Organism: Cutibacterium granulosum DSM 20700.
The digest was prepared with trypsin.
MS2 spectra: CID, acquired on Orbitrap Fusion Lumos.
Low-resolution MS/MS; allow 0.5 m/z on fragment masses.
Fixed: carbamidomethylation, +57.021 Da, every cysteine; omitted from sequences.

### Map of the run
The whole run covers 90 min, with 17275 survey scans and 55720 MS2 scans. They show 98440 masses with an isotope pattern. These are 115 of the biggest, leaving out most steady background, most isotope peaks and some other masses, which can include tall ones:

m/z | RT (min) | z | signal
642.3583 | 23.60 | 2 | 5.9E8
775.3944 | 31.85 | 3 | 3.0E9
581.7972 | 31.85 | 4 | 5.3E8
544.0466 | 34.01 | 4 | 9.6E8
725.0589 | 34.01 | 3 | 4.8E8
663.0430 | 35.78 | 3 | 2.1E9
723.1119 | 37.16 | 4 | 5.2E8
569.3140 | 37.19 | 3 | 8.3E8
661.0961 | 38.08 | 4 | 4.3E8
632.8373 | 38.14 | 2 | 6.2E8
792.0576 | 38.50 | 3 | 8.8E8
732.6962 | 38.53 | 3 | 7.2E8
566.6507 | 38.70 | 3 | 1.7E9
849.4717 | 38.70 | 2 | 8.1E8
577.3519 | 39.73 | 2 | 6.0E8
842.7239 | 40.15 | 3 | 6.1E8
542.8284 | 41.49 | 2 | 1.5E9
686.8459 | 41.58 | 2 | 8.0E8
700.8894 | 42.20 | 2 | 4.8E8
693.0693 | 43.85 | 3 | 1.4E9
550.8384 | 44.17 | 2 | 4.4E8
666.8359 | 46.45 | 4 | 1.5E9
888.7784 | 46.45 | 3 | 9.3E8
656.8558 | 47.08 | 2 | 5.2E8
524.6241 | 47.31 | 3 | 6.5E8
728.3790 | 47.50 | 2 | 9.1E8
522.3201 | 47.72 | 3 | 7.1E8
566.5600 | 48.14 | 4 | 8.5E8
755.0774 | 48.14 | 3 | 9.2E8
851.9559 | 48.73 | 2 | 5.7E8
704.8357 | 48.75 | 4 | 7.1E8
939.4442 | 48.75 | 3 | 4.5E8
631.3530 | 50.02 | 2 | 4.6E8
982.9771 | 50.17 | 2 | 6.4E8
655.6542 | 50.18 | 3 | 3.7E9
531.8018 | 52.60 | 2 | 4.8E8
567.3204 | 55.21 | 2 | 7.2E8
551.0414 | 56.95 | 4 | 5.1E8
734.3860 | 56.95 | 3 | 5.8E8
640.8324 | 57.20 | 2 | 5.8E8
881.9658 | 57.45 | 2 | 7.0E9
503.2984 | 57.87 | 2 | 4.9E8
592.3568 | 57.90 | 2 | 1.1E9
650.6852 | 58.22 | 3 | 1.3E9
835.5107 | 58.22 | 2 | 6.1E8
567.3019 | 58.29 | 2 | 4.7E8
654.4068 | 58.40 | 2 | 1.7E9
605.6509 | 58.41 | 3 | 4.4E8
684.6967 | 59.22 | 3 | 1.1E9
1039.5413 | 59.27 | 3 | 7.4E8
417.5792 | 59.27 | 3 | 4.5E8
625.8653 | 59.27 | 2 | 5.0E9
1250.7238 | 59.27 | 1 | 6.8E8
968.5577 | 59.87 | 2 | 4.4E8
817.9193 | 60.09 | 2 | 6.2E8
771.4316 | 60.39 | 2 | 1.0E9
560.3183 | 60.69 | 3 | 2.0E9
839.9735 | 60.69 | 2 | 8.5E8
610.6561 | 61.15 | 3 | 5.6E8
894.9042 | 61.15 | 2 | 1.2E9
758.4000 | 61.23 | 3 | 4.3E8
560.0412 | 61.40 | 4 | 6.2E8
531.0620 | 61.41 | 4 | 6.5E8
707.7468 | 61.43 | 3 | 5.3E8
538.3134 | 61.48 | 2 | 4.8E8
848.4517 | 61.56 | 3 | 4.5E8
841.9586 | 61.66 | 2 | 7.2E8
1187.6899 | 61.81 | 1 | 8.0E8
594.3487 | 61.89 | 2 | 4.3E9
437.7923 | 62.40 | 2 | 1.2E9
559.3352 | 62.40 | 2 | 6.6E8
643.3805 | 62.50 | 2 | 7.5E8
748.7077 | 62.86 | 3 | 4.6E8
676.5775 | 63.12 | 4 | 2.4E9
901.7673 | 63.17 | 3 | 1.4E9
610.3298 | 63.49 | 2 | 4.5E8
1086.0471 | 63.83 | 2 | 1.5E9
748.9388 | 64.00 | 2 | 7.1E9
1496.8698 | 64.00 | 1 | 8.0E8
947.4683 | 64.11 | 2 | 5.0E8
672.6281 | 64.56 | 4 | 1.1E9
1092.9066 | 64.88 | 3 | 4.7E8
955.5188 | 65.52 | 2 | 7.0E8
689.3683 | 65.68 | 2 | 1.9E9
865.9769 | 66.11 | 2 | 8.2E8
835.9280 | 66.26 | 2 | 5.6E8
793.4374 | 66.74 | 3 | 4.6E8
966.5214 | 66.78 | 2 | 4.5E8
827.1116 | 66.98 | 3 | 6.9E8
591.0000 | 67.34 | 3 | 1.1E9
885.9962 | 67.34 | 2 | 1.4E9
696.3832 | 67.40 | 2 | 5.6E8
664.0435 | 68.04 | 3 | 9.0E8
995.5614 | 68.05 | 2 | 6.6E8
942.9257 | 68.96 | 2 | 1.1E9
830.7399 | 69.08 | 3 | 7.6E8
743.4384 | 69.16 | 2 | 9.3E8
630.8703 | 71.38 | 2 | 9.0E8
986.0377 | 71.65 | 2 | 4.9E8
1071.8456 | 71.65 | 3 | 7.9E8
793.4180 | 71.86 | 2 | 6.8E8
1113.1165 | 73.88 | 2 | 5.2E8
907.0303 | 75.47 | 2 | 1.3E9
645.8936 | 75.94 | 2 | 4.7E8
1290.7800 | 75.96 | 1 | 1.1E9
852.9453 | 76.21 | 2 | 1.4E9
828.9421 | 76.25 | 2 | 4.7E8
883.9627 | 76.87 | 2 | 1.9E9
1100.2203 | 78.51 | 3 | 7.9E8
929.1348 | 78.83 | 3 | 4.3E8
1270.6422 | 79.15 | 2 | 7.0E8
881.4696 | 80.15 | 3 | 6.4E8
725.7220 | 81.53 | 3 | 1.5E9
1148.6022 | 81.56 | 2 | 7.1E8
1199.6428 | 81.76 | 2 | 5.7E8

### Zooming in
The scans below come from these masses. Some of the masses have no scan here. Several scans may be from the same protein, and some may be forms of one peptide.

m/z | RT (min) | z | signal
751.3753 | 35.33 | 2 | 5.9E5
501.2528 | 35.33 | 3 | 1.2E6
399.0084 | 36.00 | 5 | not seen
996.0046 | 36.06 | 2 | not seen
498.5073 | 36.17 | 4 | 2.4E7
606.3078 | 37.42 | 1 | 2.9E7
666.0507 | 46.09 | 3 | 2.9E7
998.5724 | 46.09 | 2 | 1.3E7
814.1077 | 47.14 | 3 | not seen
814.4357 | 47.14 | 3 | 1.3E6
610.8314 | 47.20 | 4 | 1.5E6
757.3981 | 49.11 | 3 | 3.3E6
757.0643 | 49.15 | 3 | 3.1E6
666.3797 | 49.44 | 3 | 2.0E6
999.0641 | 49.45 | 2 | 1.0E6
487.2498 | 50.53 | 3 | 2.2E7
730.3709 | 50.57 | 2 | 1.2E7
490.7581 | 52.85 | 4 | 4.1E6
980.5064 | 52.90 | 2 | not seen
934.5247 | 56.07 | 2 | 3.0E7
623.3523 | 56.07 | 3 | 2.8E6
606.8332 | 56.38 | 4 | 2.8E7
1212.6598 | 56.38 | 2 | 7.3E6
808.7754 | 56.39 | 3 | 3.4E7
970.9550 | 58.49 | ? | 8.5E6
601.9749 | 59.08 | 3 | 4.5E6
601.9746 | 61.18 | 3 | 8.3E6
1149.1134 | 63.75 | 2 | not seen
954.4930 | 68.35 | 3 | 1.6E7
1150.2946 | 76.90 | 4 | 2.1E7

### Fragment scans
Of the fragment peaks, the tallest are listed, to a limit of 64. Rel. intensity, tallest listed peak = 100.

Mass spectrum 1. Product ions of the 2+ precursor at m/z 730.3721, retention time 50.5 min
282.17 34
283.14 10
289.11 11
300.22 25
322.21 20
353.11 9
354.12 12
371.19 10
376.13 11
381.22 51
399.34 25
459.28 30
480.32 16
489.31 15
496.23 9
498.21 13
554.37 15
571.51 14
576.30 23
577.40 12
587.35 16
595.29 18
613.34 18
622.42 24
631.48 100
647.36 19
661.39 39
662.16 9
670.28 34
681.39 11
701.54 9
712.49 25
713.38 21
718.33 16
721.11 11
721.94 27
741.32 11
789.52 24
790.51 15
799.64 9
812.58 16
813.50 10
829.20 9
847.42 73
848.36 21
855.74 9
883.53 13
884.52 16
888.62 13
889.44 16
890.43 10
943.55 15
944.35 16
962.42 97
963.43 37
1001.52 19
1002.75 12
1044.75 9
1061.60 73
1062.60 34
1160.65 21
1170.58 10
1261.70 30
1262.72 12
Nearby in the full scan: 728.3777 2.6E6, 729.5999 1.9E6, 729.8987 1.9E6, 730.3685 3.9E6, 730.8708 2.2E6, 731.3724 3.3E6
Annotation:
y10 2+	631.48
y7	962.42
y8	1061.60
y6	847.42
b4-H2O	381.22
y5	661.39
y7 iso1	963.43
b3-H2O	282.17
y8 iso1	1062.60
y10	1261.70
y3	459.28
b3	300.22
b4	399.34
y6 iso1	848.36
y9	1160.65
y2	322.21
b9	1001.52
b6	613.34
b6-H2O	595.29
b5-H2O	480.32
y10 iso1	1262.72
Call: VVTVVDWSDHFR, 0.99
Source protein: Glycosyltransferase, group 1 family protein (H641_03727, U1GGB8)

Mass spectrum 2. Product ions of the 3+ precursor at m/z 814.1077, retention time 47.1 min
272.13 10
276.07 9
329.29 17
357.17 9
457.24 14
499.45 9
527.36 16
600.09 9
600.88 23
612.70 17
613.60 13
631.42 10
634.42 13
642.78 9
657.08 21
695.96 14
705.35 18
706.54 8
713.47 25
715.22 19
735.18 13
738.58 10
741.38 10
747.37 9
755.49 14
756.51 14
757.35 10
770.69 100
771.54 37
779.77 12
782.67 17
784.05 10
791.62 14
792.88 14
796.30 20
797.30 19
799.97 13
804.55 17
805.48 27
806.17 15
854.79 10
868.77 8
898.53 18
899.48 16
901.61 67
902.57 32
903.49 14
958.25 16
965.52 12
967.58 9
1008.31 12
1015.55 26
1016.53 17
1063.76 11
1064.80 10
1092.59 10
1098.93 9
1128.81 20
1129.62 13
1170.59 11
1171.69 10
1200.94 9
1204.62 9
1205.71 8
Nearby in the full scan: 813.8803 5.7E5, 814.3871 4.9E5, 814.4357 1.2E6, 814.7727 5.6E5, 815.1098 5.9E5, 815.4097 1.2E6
Annotation:
b14 2+	770.69
y9	901.61
y9 iso1	902.57
y10	1015.55
b13 2+	713.47
b12 2+	657.08
y11	1128.81
y7	705.35
y10 iso1	1016.53
y8	804.55
b5	527.36
y6	634.42
y11 iso1	1129.62
b9	965.52
y20 2+	1063.76
y14 2+	738.58
y7 iso1	706.54
b16 2+	868.77
Call: KADLVYTSSPHLLNPVAGM[Oxidation]IAAR, 0.99
Source protein: Glycosyltransferase, group 1 family protein (H641_03727, U1GGB8)

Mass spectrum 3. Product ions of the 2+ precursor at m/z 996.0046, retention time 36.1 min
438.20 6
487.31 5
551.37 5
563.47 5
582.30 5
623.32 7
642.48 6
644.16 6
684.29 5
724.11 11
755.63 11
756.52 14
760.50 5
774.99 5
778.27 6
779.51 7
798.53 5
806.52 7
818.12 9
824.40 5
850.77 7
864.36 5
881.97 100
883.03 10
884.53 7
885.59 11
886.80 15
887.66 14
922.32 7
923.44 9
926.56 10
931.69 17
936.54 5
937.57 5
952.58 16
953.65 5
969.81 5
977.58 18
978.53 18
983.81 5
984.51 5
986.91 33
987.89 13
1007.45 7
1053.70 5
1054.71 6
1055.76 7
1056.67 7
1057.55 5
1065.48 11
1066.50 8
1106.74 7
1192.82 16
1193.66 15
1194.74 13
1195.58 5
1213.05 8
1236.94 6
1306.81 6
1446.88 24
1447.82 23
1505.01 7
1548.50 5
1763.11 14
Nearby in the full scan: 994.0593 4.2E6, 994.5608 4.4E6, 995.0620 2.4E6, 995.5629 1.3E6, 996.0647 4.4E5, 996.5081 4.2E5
Annotation:
parent-H2O 2+	986.91
y13	1446.88
y13 iso1	1447.82
y9	952.58
y13 2+	724.11
y10	1065.48
b8	926.56
y10 iso1	1066.50
y7-H2O	806.52
b7	779.51
b6	642.48
y7	824.40
y5	563.47
y9 iso1	953.65
Call: VASWTPHFIGANFAHHAK, 0.99
Source protein: Glycosyltransferase, group 1 family protein (H641_03727, U1GGB8)

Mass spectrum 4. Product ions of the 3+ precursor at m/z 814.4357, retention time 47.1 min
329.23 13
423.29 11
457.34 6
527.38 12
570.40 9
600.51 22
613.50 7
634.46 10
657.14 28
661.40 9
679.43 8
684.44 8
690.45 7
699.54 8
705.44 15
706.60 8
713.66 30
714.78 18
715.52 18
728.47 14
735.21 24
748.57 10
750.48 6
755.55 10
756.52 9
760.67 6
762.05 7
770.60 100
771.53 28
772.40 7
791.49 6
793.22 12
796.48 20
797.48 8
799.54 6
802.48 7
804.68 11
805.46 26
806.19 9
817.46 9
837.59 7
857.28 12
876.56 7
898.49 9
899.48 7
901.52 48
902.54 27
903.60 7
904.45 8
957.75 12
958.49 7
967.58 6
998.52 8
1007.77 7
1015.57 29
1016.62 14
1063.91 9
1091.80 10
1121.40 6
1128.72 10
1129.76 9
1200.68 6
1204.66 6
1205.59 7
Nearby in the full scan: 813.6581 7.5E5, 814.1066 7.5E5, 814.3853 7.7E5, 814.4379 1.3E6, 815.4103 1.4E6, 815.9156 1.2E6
Compared with scan 2, this peptide measures about 0.98 Da heavier. Shared peaks include that scan's b5, b12 2+, b13 2+, b14 2+, y6, y7 and y9.
Annotation:
b14 2+	770.60
y9	901.52
b13 2+	713.66
b12 2+	657.14
y9 iso1	902.54
b11 2+	600.51
y7	705.44
y10	1016.62
b5	527.38
y6	634.46
y7 iso1	706.60
y19 2+	1007.77
b14-H2O 2+	762.05
y17 2+	876.56
b7	791.49
Call: KADLVYTSSPHLLN[Deamidated]PVAGM[Oxidation]IAAR, 0.70 or none of these, 0.30
Source protein: Glycosyltransferase, group 1 family protein (H641_03727, U1GGB8), if the peptide is right

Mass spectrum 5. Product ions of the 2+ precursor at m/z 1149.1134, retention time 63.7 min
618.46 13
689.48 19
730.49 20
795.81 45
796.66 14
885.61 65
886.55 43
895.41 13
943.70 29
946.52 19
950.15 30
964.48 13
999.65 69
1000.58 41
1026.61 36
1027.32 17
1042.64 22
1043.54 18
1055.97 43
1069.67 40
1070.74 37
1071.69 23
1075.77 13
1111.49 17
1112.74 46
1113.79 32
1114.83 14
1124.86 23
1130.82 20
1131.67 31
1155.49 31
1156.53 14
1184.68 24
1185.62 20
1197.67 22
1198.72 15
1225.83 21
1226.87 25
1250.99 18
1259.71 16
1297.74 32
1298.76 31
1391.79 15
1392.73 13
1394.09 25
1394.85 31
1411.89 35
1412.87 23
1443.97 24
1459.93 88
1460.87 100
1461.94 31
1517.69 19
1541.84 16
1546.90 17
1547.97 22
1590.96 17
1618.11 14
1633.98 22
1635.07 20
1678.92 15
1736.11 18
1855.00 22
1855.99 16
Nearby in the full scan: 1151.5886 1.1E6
Annotation:
y14 iso1	1460.87
y14	1459.93
y10	999.65
y9	885.61
y11	1112.74
y9 iso1	886.55
y20 2+	1055.97
y10 iso1	1000.58
b13	1411.89
b12	1297.74
y11 iso1	1113.79
b12 iso1	1298.76
b11	1184.68
b13 iso1	1412.87
y16	1633.98
y12	1225.83
y14 2+	730.49
y16 iso1	1635.07
b11 iso1	1185.62
y7	689.48
b17	1736.11
b15-NH3	1590.96
y15	1546.90
b16	1678.92
y6	618.46
Call: ADLVYTSSPHLLNPVAGMIAAR selected as M+1, 0.85 or ADLVYTSSPHLLN[Deamidated]PVAGMIAAR, 0.10
Source protein: Glycosyltransferase, group 1 family protein (H641_03727, U1GGB8)

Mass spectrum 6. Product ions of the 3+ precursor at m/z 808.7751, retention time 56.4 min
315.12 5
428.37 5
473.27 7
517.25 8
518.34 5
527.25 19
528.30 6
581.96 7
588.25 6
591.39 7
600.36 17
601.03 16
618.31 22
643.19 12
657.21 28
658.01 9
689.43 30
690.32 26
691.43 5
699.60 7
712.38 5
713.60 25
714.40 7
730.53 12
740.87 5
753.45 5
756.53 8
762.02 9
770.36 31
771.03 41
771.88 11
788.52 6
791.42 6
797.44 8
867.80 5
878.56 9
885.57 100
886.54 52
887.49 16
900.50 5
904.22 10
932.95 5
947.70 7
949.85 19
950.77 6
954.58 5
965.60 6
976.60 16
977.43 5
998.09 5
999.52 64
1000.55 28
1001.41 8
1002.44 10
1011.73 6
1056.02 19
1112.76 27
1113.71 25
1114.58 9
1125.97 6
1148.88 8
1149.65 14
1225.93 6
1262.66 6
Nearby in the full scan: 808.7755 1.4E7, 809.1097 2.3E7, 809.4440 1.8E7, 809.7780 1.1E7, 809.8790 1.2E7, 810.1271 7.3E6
Compared with scan 2, this peptide measures about 16.00 Da lighter. Recurring here: scan 2's b5, b9, b12 2+ and b13 2+. Shifted by that mass: that scan's y6 to 618.31, y7 to 689.43, y8 to 788.52, y9 to 885.57, y10 to 999.52.
Annotation:
y9	885.57
y10	999.52
y9 iso1	886.54
b14 2+ or y8-H2O	770.36
y7	689.43
b12 2+	657.21
y10 iso1	1000.55
y11	1112.76
b13 2+	713.60
y6	618.31
y18 2+	949.85
b5	527.25
y20 2+	1056.02
b11 2+ or y6-H2O	600.36
y14 2+	730.53
b17 2+	904.22
b8	878.56
y22 2+	1148.88
b11-H2O 2+	591.39
b7	791.42
b5 iso1	528.30
y8	788.52
b9	965.60
b4	428.37
b3	315.12
b19 2+	998.09
Call: KADLVYTSSPHLLNPVAGMIAAR, 0.99
Source protein: Glycosyltransferase, group 1 family protein (H641_03727, U1GGB8)

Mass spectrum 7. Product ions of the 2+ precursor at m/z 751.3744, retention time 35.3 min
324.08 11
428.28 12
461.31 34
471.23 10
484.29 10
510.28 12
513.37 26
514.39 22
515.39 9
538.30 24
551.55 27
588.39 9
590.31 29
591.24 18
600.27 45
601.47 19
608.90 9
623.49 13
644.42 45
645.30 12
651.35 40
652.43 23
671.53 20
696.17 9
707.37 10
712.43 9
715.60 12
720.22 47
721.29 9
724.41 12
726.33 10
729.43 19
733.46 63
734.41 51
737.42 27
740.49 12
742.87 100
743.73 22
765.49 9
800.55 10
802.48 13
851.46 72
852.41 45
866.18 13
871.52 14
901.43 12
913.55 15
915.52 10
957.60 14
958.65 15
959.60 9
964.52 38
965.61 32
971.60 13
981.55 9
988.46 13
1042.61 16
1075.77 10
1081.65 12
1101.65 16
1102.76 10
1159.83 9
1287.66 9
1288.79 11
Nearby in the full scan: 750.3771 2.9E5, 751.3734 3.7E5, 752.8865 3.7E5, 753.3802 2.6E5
Annotation:
parent-H2O 2+	742.87
y7	851.46
y11 2+	644.42
y7 iso1	852.41
b6	651.35
y8	964.52
y4	461.31
y5	590.31
y6	737.42
y9 2+	551.55
b5	538.30
y9	1101.65
a5	510.28
y9 iso1	1102.76
b7	765.49
y11	1287.66
y10 2+	608.90
Call: TIADHLNFESQAR, 0.99
Source protein: Glycosyltransferase, group 1 family protein (H641_03727, U1GGB8)

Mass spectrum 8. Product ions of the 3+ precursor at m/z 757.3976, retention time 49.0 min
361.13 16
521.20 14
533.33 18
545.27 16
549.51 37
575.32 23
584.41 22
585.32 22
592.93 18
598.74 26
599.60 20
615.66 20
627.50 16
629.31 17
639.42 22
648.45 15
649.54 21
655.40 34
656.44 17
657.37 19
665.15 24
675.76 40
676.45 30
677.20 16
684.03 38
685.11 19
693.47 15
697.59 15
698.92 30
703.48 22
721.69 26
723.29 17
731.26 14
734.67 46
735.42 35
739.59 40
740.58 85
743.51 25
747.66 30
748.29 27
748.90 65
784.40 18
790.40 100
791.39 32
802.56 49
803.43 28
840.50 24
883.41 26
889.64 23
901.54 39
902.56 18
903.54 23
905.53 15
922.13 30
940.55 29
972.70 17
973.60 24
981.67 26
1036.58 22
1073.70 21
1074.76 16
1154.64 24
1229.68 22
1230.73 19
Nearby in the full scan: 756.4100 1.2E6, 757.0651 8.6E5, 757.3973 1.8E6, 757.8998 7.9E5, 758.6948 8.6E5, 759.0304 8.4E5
Annotation:
b6	790.40
y15 2+	740.58
y8	802.56
b13 2+	734.67
b19 3+ or b12-H2O 2+	675.76
y9	901.54
y14 2+	684.03
b9 2+	549.51
y7	655.40
b6 iso1	791.39
y8 iso1	803.43
b7	903.54
y6	584.41
y13	1229.68
b11 2+	649.54
y11	1073.70
y13 2+	615.66
y13 iso1	1230.73
b5-H2O	657.37
y9 iso1	902.56
y7 iso1	656.44
y10	972.70
y11 iso1	1074.76
Call: LREEFDIHGVTAVFAGSHGVK selected as M+1, 0.99
Source protein: Glycosyltransferase, group 1 family protein (H641_03727, U1GGB8)

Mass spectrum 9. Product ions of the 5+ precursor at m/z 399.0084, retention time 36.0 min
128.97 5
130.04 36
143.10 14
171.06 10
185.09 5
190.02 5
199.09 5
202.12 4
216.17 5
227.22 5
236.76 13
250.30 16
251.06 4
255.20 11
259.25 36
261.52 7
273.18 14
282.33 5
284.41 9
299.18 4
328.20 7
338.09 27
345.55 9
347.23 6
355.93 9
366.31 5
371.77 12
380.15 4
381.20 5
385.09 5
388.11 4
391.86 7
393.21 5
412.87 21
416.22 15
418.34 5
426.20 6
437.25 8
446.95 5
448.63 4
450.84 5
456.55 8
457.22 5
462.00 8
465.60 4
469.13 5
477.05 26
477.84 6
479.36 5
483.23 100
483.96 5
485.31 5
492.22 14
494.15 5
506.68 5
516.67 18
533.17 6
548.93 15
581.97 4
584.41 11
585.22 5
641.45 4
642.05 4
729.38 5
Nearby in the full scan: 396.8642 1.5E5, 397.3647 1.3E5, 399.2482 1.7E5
Annotation:
y13 3+	483.23
y1-NH3 or b3 2+	130.04
y3-NH3	338.09
y9 2+	477.05
y7 2+	412.87
y14 3+	516.67
a4	416.22
b10 2+	548.93
y4	492.22
a2	143.10
b11 2+	584.41
b2	171.06
y6 2+ or y10 3+	355.93
b4-H2O	426.20
Call: VASWTPHFIGANFAHHAK, 0.99
Source protein: Glycosyltransferase, group 1 family protein (H641_03727, U1GGB8)

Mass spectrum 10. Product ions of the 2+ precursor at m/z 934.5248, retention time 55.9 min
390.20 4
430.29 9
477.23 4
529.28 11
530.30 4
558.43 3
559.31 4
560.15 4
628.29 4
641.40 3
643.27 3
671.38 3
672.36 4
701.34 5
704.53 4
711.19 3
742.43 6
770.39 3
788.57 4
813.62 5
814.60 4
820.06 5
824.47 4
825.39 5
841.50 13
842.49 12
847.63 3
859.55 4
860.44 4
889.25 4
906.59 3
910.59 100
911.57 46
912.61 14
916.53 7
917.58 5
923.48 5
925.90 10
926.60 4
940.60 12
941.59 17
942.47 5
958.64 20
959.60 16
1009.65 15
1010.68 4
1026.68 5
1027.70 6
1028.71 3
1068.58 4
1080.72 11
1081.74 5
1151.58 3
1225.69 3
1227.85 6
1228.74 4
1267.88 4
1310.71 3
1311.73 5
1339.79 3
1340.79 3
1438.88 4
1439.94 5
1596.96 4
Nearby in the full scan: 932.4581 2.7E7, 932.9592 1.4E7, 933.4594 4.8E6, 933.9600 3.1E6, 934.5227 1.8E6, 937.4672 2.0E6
Annotation:
y9	910.59
y9 iso1	911.57
b9	958.64
b9-NH3	941.59
y10	1009.65
b8-H2O	841.50
b9-H2O	940.60
y5	529.28
y11	1080.72
parent-H2O 2+	925.90
y4	430.29
a10	1027.70
y12	1227.85
b9-NH3 iso1	942.47
y8	813.62
y11 iso1	1081.74
b7	788.57
y10 iso1	1010.68
y12 iso1	1228.74
b8	859.55
b14	1438.88
y5 iso1	530.30
b6	641.40
b13	1339.79
Call: VTVVNQFAVPQGVVGPTR, 0.90
Source protein: Glycosyltransferase, group 1 family protein (H641_03727, U1GGB8)

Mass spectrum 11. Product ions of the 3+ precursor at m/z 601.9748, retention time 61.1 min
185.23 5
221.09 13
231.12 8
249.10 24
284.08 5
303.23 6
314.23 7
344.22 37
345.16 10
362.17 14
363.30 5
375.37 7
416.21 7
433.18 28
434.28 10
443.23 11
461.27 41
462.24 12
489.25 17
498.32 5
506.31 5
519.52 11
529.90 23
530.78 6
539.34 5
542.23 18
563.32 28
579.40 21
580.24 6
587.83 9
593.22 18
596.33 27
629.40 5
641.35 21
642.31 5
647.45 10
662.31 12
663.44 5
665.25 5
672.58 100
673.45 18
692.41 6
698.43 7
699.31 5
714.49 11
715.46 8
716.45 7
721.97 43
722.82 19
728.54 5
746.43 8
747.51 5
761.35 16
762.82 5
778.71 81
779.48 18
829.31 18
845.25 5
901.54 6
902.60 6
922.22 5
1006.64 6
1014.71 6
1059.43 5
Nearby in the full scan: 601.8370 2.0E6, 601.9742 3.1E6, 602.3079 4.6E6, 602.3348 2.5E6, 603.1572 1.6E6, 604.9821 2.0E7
Annotation:
y11 2+	672.58
y13 2+	778.71
y12 2+	721.97
b4	461.27
b3-H2O	344.22
a4	433.18
parent-H2O 3+	596.33
b2	249.10
y9 2+	529.90
y10 2+	579.40
b14 2+ or y14 2+	829.31
b3	362.17
a2	221.09
b4 iso1	462.24
y13 3+	519.52
b4-H2O	443.23
b5	647.45
b6	746.43
b2-H2O or b4 2+	231.12
y3	303.23
b3 iso1	363.30
b6 iso1	747.51
b5-H2O	629.40
Call: FTLVWVPEYHNN[Deamidated]GVK, 0.80 or FTLVWVPEYHN[Deamidated]NGVK, 0.15
Source protein: Glycosyltransferase, group 1 family protein (H641_03727, U1GGB8)

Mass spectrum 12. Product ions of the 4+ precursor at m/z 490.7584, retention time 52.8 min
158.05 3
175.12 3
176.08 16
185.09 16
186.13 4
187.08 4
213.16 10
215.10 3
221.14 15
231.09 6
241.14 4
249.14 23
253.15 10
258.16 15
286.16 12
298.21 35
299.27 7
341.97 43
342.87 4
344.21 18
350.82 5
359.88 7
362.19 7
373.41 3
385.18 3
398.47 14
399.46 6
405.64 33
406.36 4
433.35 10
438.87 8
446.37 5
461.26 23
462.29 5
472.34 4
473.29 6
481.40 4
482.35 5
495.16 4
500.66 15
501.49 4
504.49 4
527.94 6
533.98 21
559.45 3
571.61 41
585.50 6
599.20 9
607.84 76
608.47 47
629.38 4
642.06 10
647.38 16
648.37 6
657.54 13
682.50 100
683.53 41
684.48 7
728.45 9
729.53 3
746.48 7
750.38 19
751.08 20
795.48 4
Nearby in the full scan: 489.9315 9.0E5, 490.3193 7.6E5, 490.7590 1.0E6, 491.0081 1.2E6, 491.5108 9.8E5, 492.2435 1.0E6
Annotation:
y10 2+	607.84
y14 3+	571.61
y10 3+	405.64
b2	249.14
b4	461.26
y13 3+	533.98
y12 2+	750.38
b3-H2O	344.21
b5	647.38
y12 3+	500.66
a2	221.14
y11 2+	657.54
y2-NH3	286.16
b6-H2O	728.45
b3	362.19
b6	746.48
b5 iso1	648.37
b4 iso1	462.29
b5-H2O	629.38
b6-H2O iso1	729.53
y1	175.12
Call: FTLVWVPEYHNN[Deamidated]GVKR, 0.75 or FTLVWVPEYHN[Deamidated]NGVKR, 0.15
Source protein: Glycosyltransferase, group 1 family protein (H641_03727, U1GGB8)

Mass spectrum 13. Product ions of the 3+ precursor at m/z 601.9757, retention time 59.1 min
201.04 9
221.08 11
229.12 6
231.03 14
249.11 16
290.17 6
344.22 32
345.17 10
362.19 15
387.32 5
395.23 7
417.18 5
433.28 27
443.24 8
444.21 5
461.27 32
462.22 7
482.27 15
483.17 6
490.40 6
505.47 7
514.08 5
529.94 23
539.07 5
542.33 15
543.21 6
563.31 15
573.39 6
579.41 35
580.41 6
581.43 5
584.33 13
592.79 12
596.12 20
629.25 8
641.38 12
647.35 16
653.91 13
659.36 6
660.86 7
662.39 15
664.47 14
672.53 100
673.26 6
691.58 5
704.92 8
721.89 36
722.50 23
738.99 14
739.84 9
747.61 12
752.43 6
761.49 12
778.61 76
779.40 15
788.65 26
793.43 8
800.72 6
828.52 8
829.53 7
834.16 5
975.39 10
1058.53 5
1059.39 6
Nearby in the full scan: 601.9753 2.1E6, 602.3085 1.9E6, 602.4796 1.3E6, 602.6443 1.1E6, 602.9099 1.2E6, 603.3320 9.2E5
Annotation:
y11 2+	672.53
y13 2+	778.61
y12 2+	721.89
y10 2+	579.41
b3-H2O	344.22
b4	461.27
a4	433.28
y9 2+	529.94
parent-H2O 3+	596.12
b5	647.35
b2	249.11
b3	362.19
b2-H2O or b4 2+	231.03
a2	221.08
b5-H2O	629.25
b4-H2O	443.24
b4 iso1	462.22
y2-NH3	229.12
y9	1058.53
Call: FTLVWVPEYHNN[Deamidated]GVK, 0.50 or FTLVWVPEYHN[Deamidated]NGVK, 0.45
Source protein: Glycosyltransferase, group 1 family protein (H641_03727, U1GGB8)

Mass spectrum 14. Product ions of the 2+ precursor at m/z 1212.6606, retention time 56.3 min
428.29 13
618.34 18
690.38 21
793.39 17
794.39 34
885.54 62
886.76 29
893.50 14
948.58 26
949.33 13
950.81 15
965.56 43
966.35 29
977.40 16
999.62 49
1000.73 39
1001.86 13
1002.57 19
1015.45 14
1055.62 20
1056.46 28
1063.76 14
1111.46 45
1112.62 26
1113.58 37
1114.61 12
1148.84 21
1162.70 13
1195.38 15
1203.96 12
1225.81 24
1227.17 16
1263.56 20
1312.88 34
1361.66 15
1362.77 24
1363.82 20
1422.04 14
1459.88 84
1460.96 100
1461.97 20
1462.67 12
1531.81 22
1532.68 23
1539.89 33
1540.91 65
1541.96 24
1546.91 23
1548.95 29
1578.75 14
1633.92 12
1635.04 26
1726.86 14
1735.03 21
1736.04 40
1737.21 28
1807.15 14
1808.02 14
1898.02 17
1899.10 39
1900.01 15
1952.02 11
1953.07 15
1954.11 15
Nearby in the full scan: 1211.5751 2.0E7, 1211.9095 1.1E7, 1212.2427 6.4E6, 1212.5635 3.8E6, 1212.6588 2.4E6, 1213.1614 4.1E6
The same neutral mass as scan 6, at another charge and at about the same time. The peaks in common include that scan's b4, b9, y6, y9, y10, y20 2+ and y22 2+.
Annotation:
y14	1459.88
y9	885.54
y10	999.62
b9	965.56
b16	1736.04
y10 iso1	1000.73
y21 2+	1113.58
b12	1312.88
b14	1539.89
b16 iso1	1737.21
b9-NH3	948.58
y12	1225.81
y13	1362.77
y15	1546.91
y17	1735.03
y22 2+	1148.84
b6	690.38
y20 2+	1055.62
y13 iso1	1363.82
y6	618.34
y18	1898.02
b17	1807.15
b17 iso1	1808.02
b4	428.29
parent-H2O 2+	1203.96
y16	1633.92
Call: KADLVYTSSPHLLNPVAGMIAAR, 0.99
Source protein: Glycosyltransferase, group 1 family protein (H641_03727, U1GGB8)

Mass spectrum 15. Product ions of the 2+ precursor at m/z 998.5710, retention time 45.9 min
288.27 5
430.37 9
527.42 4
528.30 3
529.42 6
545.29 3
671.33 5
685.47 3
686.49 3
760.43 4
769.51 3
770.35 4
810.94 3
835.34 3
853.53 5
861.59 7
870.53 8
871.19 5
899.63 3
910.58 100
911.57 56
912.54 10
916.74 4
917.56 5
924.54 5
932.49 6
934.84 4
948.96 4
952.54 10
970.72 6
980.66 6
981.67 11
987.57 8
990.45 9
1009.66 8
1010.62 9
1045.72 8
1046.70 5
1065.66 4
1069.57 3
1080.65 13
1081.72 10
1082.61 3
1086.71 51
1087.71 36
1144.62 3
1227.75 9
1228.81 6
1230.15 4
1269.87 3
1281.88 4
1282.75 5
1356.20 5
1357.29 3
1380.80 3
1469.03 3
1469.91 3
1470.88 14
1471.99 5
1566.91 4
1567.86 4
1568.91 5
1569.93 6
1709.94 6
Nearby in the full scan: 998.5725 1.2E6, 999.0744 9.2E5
Compared with scan 10, the neutral mass is about 128.09 Da heavier. Recurring here: that scan's y4, y5, y9, y10, y11 and y12. Moved by the same mass: that scan's b6 to 769.51 (b7 here), b7 to 916.74 (b8 here), b8 to 987.57 (b9 here), b9 to 1086.71 (b10 here), b14 to 1566.91 (b15 here).
Annotation:
y9	910.58
y9 iso1	911.57
b10	1086.71
b10 iso1	1087.71
y11	1080.65
y11 iso1	1081.72
y12	1227.75
parent-NH3 2+	990.45
y4	430.37
y10	1009.66
b9	987.57
b9-NH3	970.72
y5	529.42
y12 iso1	1228.81
y15 iso1	1569.93
y15	1568.91
b8	916.74
b5	527.42
b15	1566.91
b7	769.51
y7	685.47
b8-NH3	899.63
Call: KVTVVNQFAVPQGVVGPTR, 0.98
Source protein: Glycosyltransferase, group 1 family protein (H641_03727, U1GGB8)

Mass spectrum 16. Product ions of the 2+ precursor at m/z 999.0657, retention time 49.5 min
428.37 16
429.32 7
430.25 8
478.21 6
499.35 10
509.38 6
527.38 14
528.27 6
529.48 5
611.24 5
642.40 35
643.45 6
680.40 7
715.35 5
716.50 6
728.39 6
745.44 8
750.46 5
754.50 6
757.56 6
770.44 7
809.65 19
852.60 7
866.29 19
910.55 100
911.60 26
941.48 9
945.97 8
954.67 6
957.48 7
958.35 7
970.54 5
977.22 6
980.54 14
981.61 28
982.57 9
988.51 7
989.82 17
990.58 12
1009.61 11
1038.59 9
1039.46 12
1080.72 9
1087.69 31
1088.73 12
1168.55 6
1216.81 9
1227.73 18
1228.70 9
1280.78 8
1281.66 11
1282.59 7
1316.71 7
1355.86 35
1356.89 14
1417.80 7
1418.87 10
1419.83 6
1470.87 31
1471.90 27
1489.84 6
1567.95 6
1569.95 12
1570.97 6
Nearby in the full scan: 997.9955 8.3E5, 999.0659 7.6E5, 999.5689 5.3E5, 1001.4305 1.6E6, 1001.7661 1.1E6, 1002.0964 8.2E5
Compared with scan 15, this peptide measures about 0.99 Da heavier. Recurring here: that scan's b5, y4, y9, y10, y11 and y12.
Annotation:
y9	910.55
y13	1355.86
b6	642.40
b10	1087.69
y14	1470.87
y14 iso1	1471.90
y9 iso1	911.60
y12	1227.73
b4	428.37
y13 iso1	1356.89
b5	527.38
y15	1569.95
b10 iso1	1088.73
y10	1009.61
a5	499.35
y12 iso1	1228.70
y11	1080.72
y4	430.25
b7	770.44
b9	988.51
b6 iso1	643.45
b5-H2O	509.38
b5 iso1	528.27
y15 iso1	1570.97
b15	1567.95
b9-H2O	970.54
Call: KVTVVN[Deamidated]QFAVPQGVVGPTR, 0.90 or KVTVVNQ[Deamidated]FAVPQGVVGPTR, 0.10
Source protein: Glycosyltransferase, group 1 family protein (H641_03727, U1GGB8)

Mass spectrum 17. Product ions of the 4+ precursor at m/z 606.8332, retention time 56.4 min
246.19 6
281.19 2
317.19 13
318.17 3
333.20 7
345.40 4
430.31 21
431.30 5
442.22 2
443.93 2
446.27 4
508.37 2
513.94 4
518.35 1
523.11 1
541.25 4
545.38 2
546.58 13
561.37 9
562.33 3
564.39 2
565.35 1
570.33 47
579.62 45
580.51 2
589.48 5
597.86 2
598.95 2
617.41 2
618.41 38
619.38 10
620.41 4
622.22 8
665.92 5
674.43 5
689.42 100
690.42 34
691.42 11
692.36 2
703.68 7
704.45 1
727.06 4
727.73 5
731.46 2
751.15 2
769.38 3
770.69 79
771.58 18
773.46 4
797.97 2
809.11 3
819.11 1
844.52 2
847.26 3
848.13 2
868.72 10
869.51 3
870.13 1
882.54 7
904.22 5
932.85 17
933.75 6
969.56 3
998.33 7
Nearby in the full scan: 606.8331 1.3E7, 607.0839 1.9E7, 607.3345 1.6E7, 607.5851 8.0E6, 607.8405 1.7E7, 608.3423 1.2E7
The same neutral mass as scan 6, at another charge and at about the same time. Recurring here: that scan's b17 2+, y6 and y7.
Annotation:
y7	689.42
b14 2+	770.69
y6	618.41
y4	430.31
b18 2+	932.85
b15 3+	546.58
y3	317.19
y6 iso1	619.38
b16 2+	868.72
y5	561.37
y2	246.19
y4 iso1	431.30
b17 2+	904.22
b7-H2O	773.46
y5 iso1	562.33
Call: KADLVYTSSPHLLNPVAGMIAAR, 0.99
Source protein: Glycosyltransferase, group 1 family protein (H641_03727, U1GGB8)

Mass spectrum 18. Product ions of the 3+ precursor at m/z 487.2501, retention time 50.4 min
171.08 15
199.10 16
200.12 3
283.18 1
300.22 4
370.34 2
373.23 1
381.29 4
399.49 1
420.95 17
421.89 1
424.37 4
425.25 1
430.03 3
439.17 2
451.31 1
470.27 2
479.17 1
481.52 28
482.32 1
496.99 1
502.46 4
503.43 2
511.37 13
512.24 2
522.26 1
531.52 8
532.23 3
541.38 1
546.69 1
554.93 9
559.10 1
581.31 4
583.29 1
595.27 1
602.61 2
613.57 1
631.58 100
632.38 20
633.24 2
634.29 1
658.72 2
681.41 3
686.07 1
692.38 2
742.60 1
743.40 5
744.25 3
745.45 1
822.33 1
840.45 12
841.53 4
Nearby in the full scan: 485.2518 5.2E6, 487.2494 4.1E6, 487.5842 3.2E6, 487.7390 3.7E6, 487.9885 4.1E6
Annotation:
y10 2+	631.58
b2	199.10
a2	171.08
y8 2+	531.52
b4-H2O	381.29
y6 2+	424.37
b3	300.22
Call: VVTVVDWSDHFR, 0.90
Source protein: Glycosyltransferase, group 1 family protein (H641_03727, U1GGB8)

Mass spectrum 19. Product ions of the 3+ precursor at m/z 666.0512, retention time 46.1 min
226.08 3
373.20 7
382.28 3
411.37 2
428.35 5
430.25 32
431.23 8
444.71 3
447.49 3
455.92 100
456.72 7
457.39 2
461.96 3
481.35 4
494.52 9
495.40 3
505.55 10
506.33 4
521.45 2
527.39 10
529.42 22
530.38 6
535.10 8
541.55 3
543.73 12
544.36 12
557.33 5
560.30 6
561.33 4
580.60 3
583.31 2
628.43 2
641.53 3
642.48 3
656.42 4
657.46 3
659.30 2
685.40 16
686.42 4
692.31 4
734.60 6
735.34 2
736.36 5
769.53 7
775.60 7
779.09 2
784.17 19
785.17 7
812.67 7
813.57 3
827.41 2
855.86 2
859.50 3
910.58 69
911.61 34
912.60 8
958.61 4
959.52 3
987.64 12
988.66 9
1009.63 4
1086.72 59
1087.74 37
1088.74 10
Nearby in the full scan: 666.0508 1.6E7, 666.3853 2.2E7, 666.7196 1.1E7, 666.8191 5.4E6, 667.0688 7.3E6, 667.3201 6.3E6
The same neutral mass as scan 15, in a different charge state and at about the same time. The peaks in common include scan 15's b7, b9, b10, y4, y5, y7, y9 and y10.
Annotation:
y9 2+	455.92
y9	910.58
b10	1086.72
b10 iso1	1087.74
y4	430.25
y5	529.42
b15 2+	784.17
y7	685.40
b10 2+	543.73
b9	987.64
b5	527.39
y10 2+	505.55
b9 iso1	988.66
b9 2+	494.52
y4 iso1	431.23
y3	373.20
b16 2+	812.67
b7	769.53
b14 2+	734.60
y5 iso1	530.38
b4	428.35
y7 iso1	686.42
y10	1009.63
b12 2+	656.42
b6	641.53
y6	628.43
Call: KVTVVNQFAVPQGVVGPTR, 0.99
Source protein: Glycosyltransferase, group 1 family protein (H641_03727, U1GGB8)

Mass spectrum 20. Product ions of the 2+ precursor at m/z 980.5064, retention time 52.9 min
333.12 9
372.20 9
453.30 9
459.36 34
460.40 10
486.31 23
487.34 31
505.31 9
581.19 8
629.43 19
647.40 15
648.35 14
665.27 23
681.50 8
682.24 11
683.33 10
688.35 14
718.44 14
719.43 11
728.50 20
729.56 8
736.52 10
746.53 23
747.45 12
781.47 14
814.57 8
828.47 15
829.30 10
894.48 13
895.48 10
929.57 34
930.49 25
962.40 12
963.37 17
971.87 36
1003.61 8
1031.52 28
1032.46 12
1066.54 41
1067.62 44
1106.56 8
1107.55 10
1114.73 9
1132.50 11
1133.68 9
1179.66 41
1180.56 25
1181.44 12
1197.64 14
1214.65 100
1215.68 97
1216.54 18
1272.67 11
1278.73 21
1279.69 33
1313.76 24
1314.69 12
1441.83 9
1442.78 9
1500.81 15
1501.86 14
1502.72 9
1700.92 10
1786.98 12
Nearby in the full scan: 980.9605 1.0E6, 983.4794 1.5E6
Annotation:
y10	1214.65
parent-H2O 2+	971.87
y4	459.36
y11	1313.76
b6	746.53
b6-H2O	728.50
b5-H2O	629.43
b5	647.40
y6	688.35
y10-NH3	1197.64
a6	718.44
b6 iso1	747.45
y11 iso1	1314.69
b10	1272.67
y4 iso1	460.40
b6-H2O iso1	729.56
Call: FTLVWVPEYHNN[Deamidated]GVKR, 0.60 or none of these, 0.40
Source protein: Glycosyltransferase, group 1 family protein (H641_03727, U1GGB8), if the peptide is right

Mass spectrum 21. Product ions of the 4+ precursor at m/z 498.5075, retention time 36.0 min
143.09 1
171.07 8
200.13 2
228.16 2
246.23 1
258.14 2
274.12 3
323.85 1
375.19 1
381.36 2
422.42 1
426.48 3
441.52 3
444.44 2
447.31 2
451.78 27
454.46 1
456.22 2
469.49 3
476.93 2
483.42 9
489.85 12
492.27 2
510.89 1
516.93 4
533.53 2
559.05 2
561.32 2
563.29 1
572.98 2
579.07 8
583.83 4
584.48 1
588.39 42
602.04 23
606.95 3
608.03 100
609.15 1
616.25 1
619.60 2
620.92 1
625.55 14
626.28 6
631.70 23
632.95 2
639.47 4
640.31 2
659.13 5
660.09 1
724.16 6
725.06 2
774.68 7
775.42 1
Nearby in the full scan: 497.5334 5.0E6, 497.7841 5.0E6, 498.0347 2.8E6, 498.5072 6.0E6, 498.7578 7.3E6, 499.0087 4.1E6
Annotation:
y16 3+	608.03
y16-H2O 3+ or y16-NH3 3+	602.04
y17 3+	631.70
y17-H2O 3+	625.55
y15 3+	579.07
b2	171.07
y14 2+	774.68
y13 2+	724.16
y11 2+	606.95
y2-H2O	200.13
Call: VASWTPHFIGANFAHHAK, 0.99
Source protein: Glycosyltransferase, group 1 family protein (H641_03727, U1GGB8)

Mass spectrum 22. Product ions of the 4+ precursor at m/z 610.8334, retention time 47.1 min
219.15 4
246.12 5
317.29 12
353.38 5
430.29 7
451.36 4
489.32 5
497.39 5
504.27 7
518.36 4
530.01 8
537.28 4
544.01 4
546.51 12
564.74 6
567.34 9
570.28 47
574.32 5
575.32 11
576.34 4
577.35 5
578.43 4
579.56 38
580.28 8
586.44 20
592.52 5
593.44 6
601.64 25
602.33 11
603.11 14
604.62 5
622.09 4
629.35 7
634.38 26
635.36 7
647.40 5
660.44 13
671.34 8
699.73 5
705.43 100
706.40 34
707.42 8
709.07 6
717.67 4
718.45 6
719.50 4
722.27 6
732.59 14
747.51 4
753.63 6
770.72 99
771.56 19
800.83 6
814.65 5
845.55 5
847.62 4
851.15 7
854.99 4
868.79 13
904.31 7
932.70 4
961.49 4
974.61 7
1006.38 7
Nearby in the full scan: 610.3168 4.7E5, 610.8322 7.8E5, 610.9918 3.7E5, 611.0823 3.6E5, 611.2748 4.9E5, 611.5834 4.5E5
The same neutral mass as scan 2, at another charge and at about the same time. Shared peaks include scan 2's b14 2+, b16 2+, y6 and y7.
Annotation:
y7	705.43
b14 2+	770.72
b16 3+	579.56
y7 iso1	706.40
y6	634.38
b17 3+	603.11
b21 3+	732.59
b16 2+	868.79
b15 3+	546.51
y3	317.29
y6 iso1	635.36
y4	430.29
y5	577.35
y2	246.12
b18 2+	932.70
Call: KADLVYTSSPHLLNPVAGM[Oxidation]IAAR, 0.99
Source protein: Glycosyltransferase, group 1 family protein (H641_03727, U1GGB8)

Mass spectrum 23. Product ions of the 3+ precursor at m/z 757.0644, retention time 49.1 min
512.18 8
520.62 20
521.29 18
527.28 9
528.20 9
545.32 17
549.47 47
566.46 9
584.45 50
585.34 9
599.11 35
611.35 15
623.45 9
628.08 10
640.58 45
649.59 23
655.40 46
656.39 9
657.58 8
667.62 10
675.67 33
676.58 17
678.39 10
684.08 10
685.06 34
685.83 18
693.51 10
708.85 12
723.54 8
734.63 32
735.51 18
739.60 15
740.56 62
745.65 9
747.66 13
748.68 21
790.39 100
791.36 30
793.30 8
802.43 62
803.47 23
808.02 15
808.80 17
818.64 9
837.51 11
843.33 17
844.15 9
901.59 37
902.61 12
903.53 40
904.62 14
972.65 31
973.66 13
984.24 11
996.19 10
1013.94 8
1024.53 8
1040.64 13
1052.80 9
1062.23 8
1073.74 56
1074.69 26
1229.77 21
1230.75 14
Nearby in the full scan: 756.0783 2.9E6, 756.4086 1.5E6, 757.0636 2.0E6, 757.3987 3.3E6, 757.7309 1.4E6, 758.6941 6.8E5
Annotation:
b6	790.39
y15 2+	740.56
y8	802.43
y11	1073.74
y6	584.45
b9 2+	549.47
y7	655.40
b11-H2O 2+	640.58
b7	903.53
y9	901.59
b10 2+	599.11
b12 2+	685.06
b13 2+	734.63
y10	972.65
b6 iso1	791.36
y11 iso1	1074.69
b11 2+	649.59
y8 iso1	803.47
y13	1229.77
b14 2+	808.02
b7 iso1	904.62
y13 iso1	1230.75
y10 iso1	973.66
b8	1040.64
y9 iso1	902.61
b18 2+	984.24
y14 2+	684.08
y7 iso1	656.39
y6 iso1	585.34
y5	527.28
b20 2+	1062.23
Call: LREEFDIHGVTAVFAGSHGVK, 0.99
Source protein: Glycosyltransferase, group 1 family protein (H641_03727, U1GGB8)

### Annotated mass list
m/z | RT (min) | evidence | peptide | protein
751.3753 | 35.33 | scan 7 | TIADHLNFESQAR | Glycosyltransferase, group 1 family protein (U1GGB8)
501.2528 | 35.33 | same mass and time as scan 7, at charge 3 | TIADHLNFESQAR | Glycosyltransferase, group 1 family protein (U1GGB8)
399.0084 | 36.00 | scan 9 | VASWTPHFIGANFAHHAK | Glycosyltransferase, group 1 family protein (U1GGB8)
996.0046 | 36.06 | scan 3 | VASWTPHFIGANFAHHAK | Glycosyltransferase, group 1 family protein (U1GGB8)
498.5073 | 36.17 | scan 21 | VASWTPHFIGANFAHHAK | Glycosyltransferase, group 1 family protein (U1GGB8)
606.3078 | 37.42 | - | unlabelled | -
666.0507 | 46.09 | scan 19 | KVTVVNQFAVPQGVVGPTR | Glycosyltransferase, group 1 family protein (U1GGB8)
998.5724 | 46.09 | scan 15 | KVTVVNQFAVPQGVVGPTR | Glycosyltransferase, group 1 family protein (U1GGB8)
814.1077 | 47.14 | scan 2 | KADLVYTSSPHLLNPVAGM[Oxidation]IAAR | Glycosyltransferase, group 1 family protein (U1GGB8)
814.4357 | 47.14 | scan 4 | KADLVYTSSPHLLN[Deamidated]PVAGM[Oxidation]IAAR (uncertain) | Glycosyltransferase, group 1 family protein (U1GGB8), if the peptide is right
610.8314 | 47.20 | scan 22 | KADLVYTSSPHLLNPVAGM[Oxidation]IAAR | Glycosyltransferase, group 1 family protein (U1GGB8)
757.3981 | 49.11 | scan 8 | LREEFDIHGVTAVFAGSHGVK selected as M+1 | Glycosyltransferase, group 1 family protein (U1GGB8)
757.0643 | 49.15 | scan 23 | LREEFDIHGVTAVFAGSHGVK | Glycosyltransferase, group 1 family protein (U1GGB8)
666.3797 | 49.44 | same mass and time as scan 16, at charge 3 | KVTVVN[Deamidated]QFAVPQGVVGPTR (site uncertain) | Glycosyltransferase, group 1 family protein (U1GGB8)
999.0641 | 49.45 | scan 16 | KVTVVN[Deamidated]QFAVPQGVVGPTR (site uncertain) | Glycosyltransferase, group 1 family protein (U1GGB8)
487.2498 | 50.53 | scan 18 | VVTVVDWSDHFR | Glycosyltransferase, group 1 family protein (U1GGB8)
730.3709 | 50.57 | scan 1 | VVTVVDWSDHFR | Glycosyltransferase, group 1 family protein (U1GGB8)
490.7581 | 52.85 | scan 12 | FTLVWVPEYHNN[Deamidated]GVKR (site uncertain) | Glycosyltransferase, group 1 family protein (U1GGB8)
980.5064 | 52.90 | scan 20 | FTLVWVPEYHNN[Deamidated]GVKR (uncertain) | Glycosyltransferase, group 1 family protein (U1GGB8), if the peptide is right
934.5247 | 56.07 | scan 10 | VTVVNQFAVPQGVVGPTR | Glycosyltransferase, group 1 family protein (U1GGB8)
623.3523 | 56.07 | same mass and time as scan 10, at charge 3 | VTVVNQFAVPQGVVGPTR | Glycosyltransferase, group 1 family protein (U1GGB8)
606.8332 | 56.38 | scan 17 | KADLVYTSSPHLLNPVAGMIAAR | Glycosyltransferase, group 1 family protein (U1GGB8)
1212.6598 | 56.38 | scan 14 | KADLVYTSSPHLLNPVAGMIAAR | Glycosyltransferase, group 1 family protein (U1GGB8)
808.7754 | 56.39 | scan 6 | KADLVYTSSPHLLNPVAGMIAAR | Glycosyltransferase, group 1 family protein (U1GGB8)
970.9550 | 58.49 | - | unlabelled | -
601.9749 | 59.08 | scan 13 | FTLVWVPEYHNN[Deamidated]GVK (site uncertain) | Glycosyltransferase, group 1 family protein (U1GGB8)
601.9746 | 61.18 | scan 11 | FTLVWVPEYHNN[Deamidated]GVK (site uncertain) | Glycosyltransferase, group 1 family protein (U1GGB8)
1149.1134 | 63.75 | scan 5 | ADLVYTSSPHLLNPVAGMIAAR selected as M+1 | Glycosyltransferase, group 1 family protein (U1GGB8)
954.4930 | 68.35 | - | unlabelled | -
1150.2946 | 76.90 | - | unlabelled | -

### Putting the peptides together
- Scans 1, 2, 3, 5, 6, 7, 8, 9, 10, 11, 12, 13, 14, 15, 16, 17, 18, 19, 21, 22 and 23: 10 peptides of Glycosyltransferase, group 1 family protein (H641_03727, U1GGB8). These scans cover residues 348-360, 415-433, 441-458, 468-483, 502-524, 572-583 and 614-634 of its 854 residues. Scans 4 and 20 may belong here too.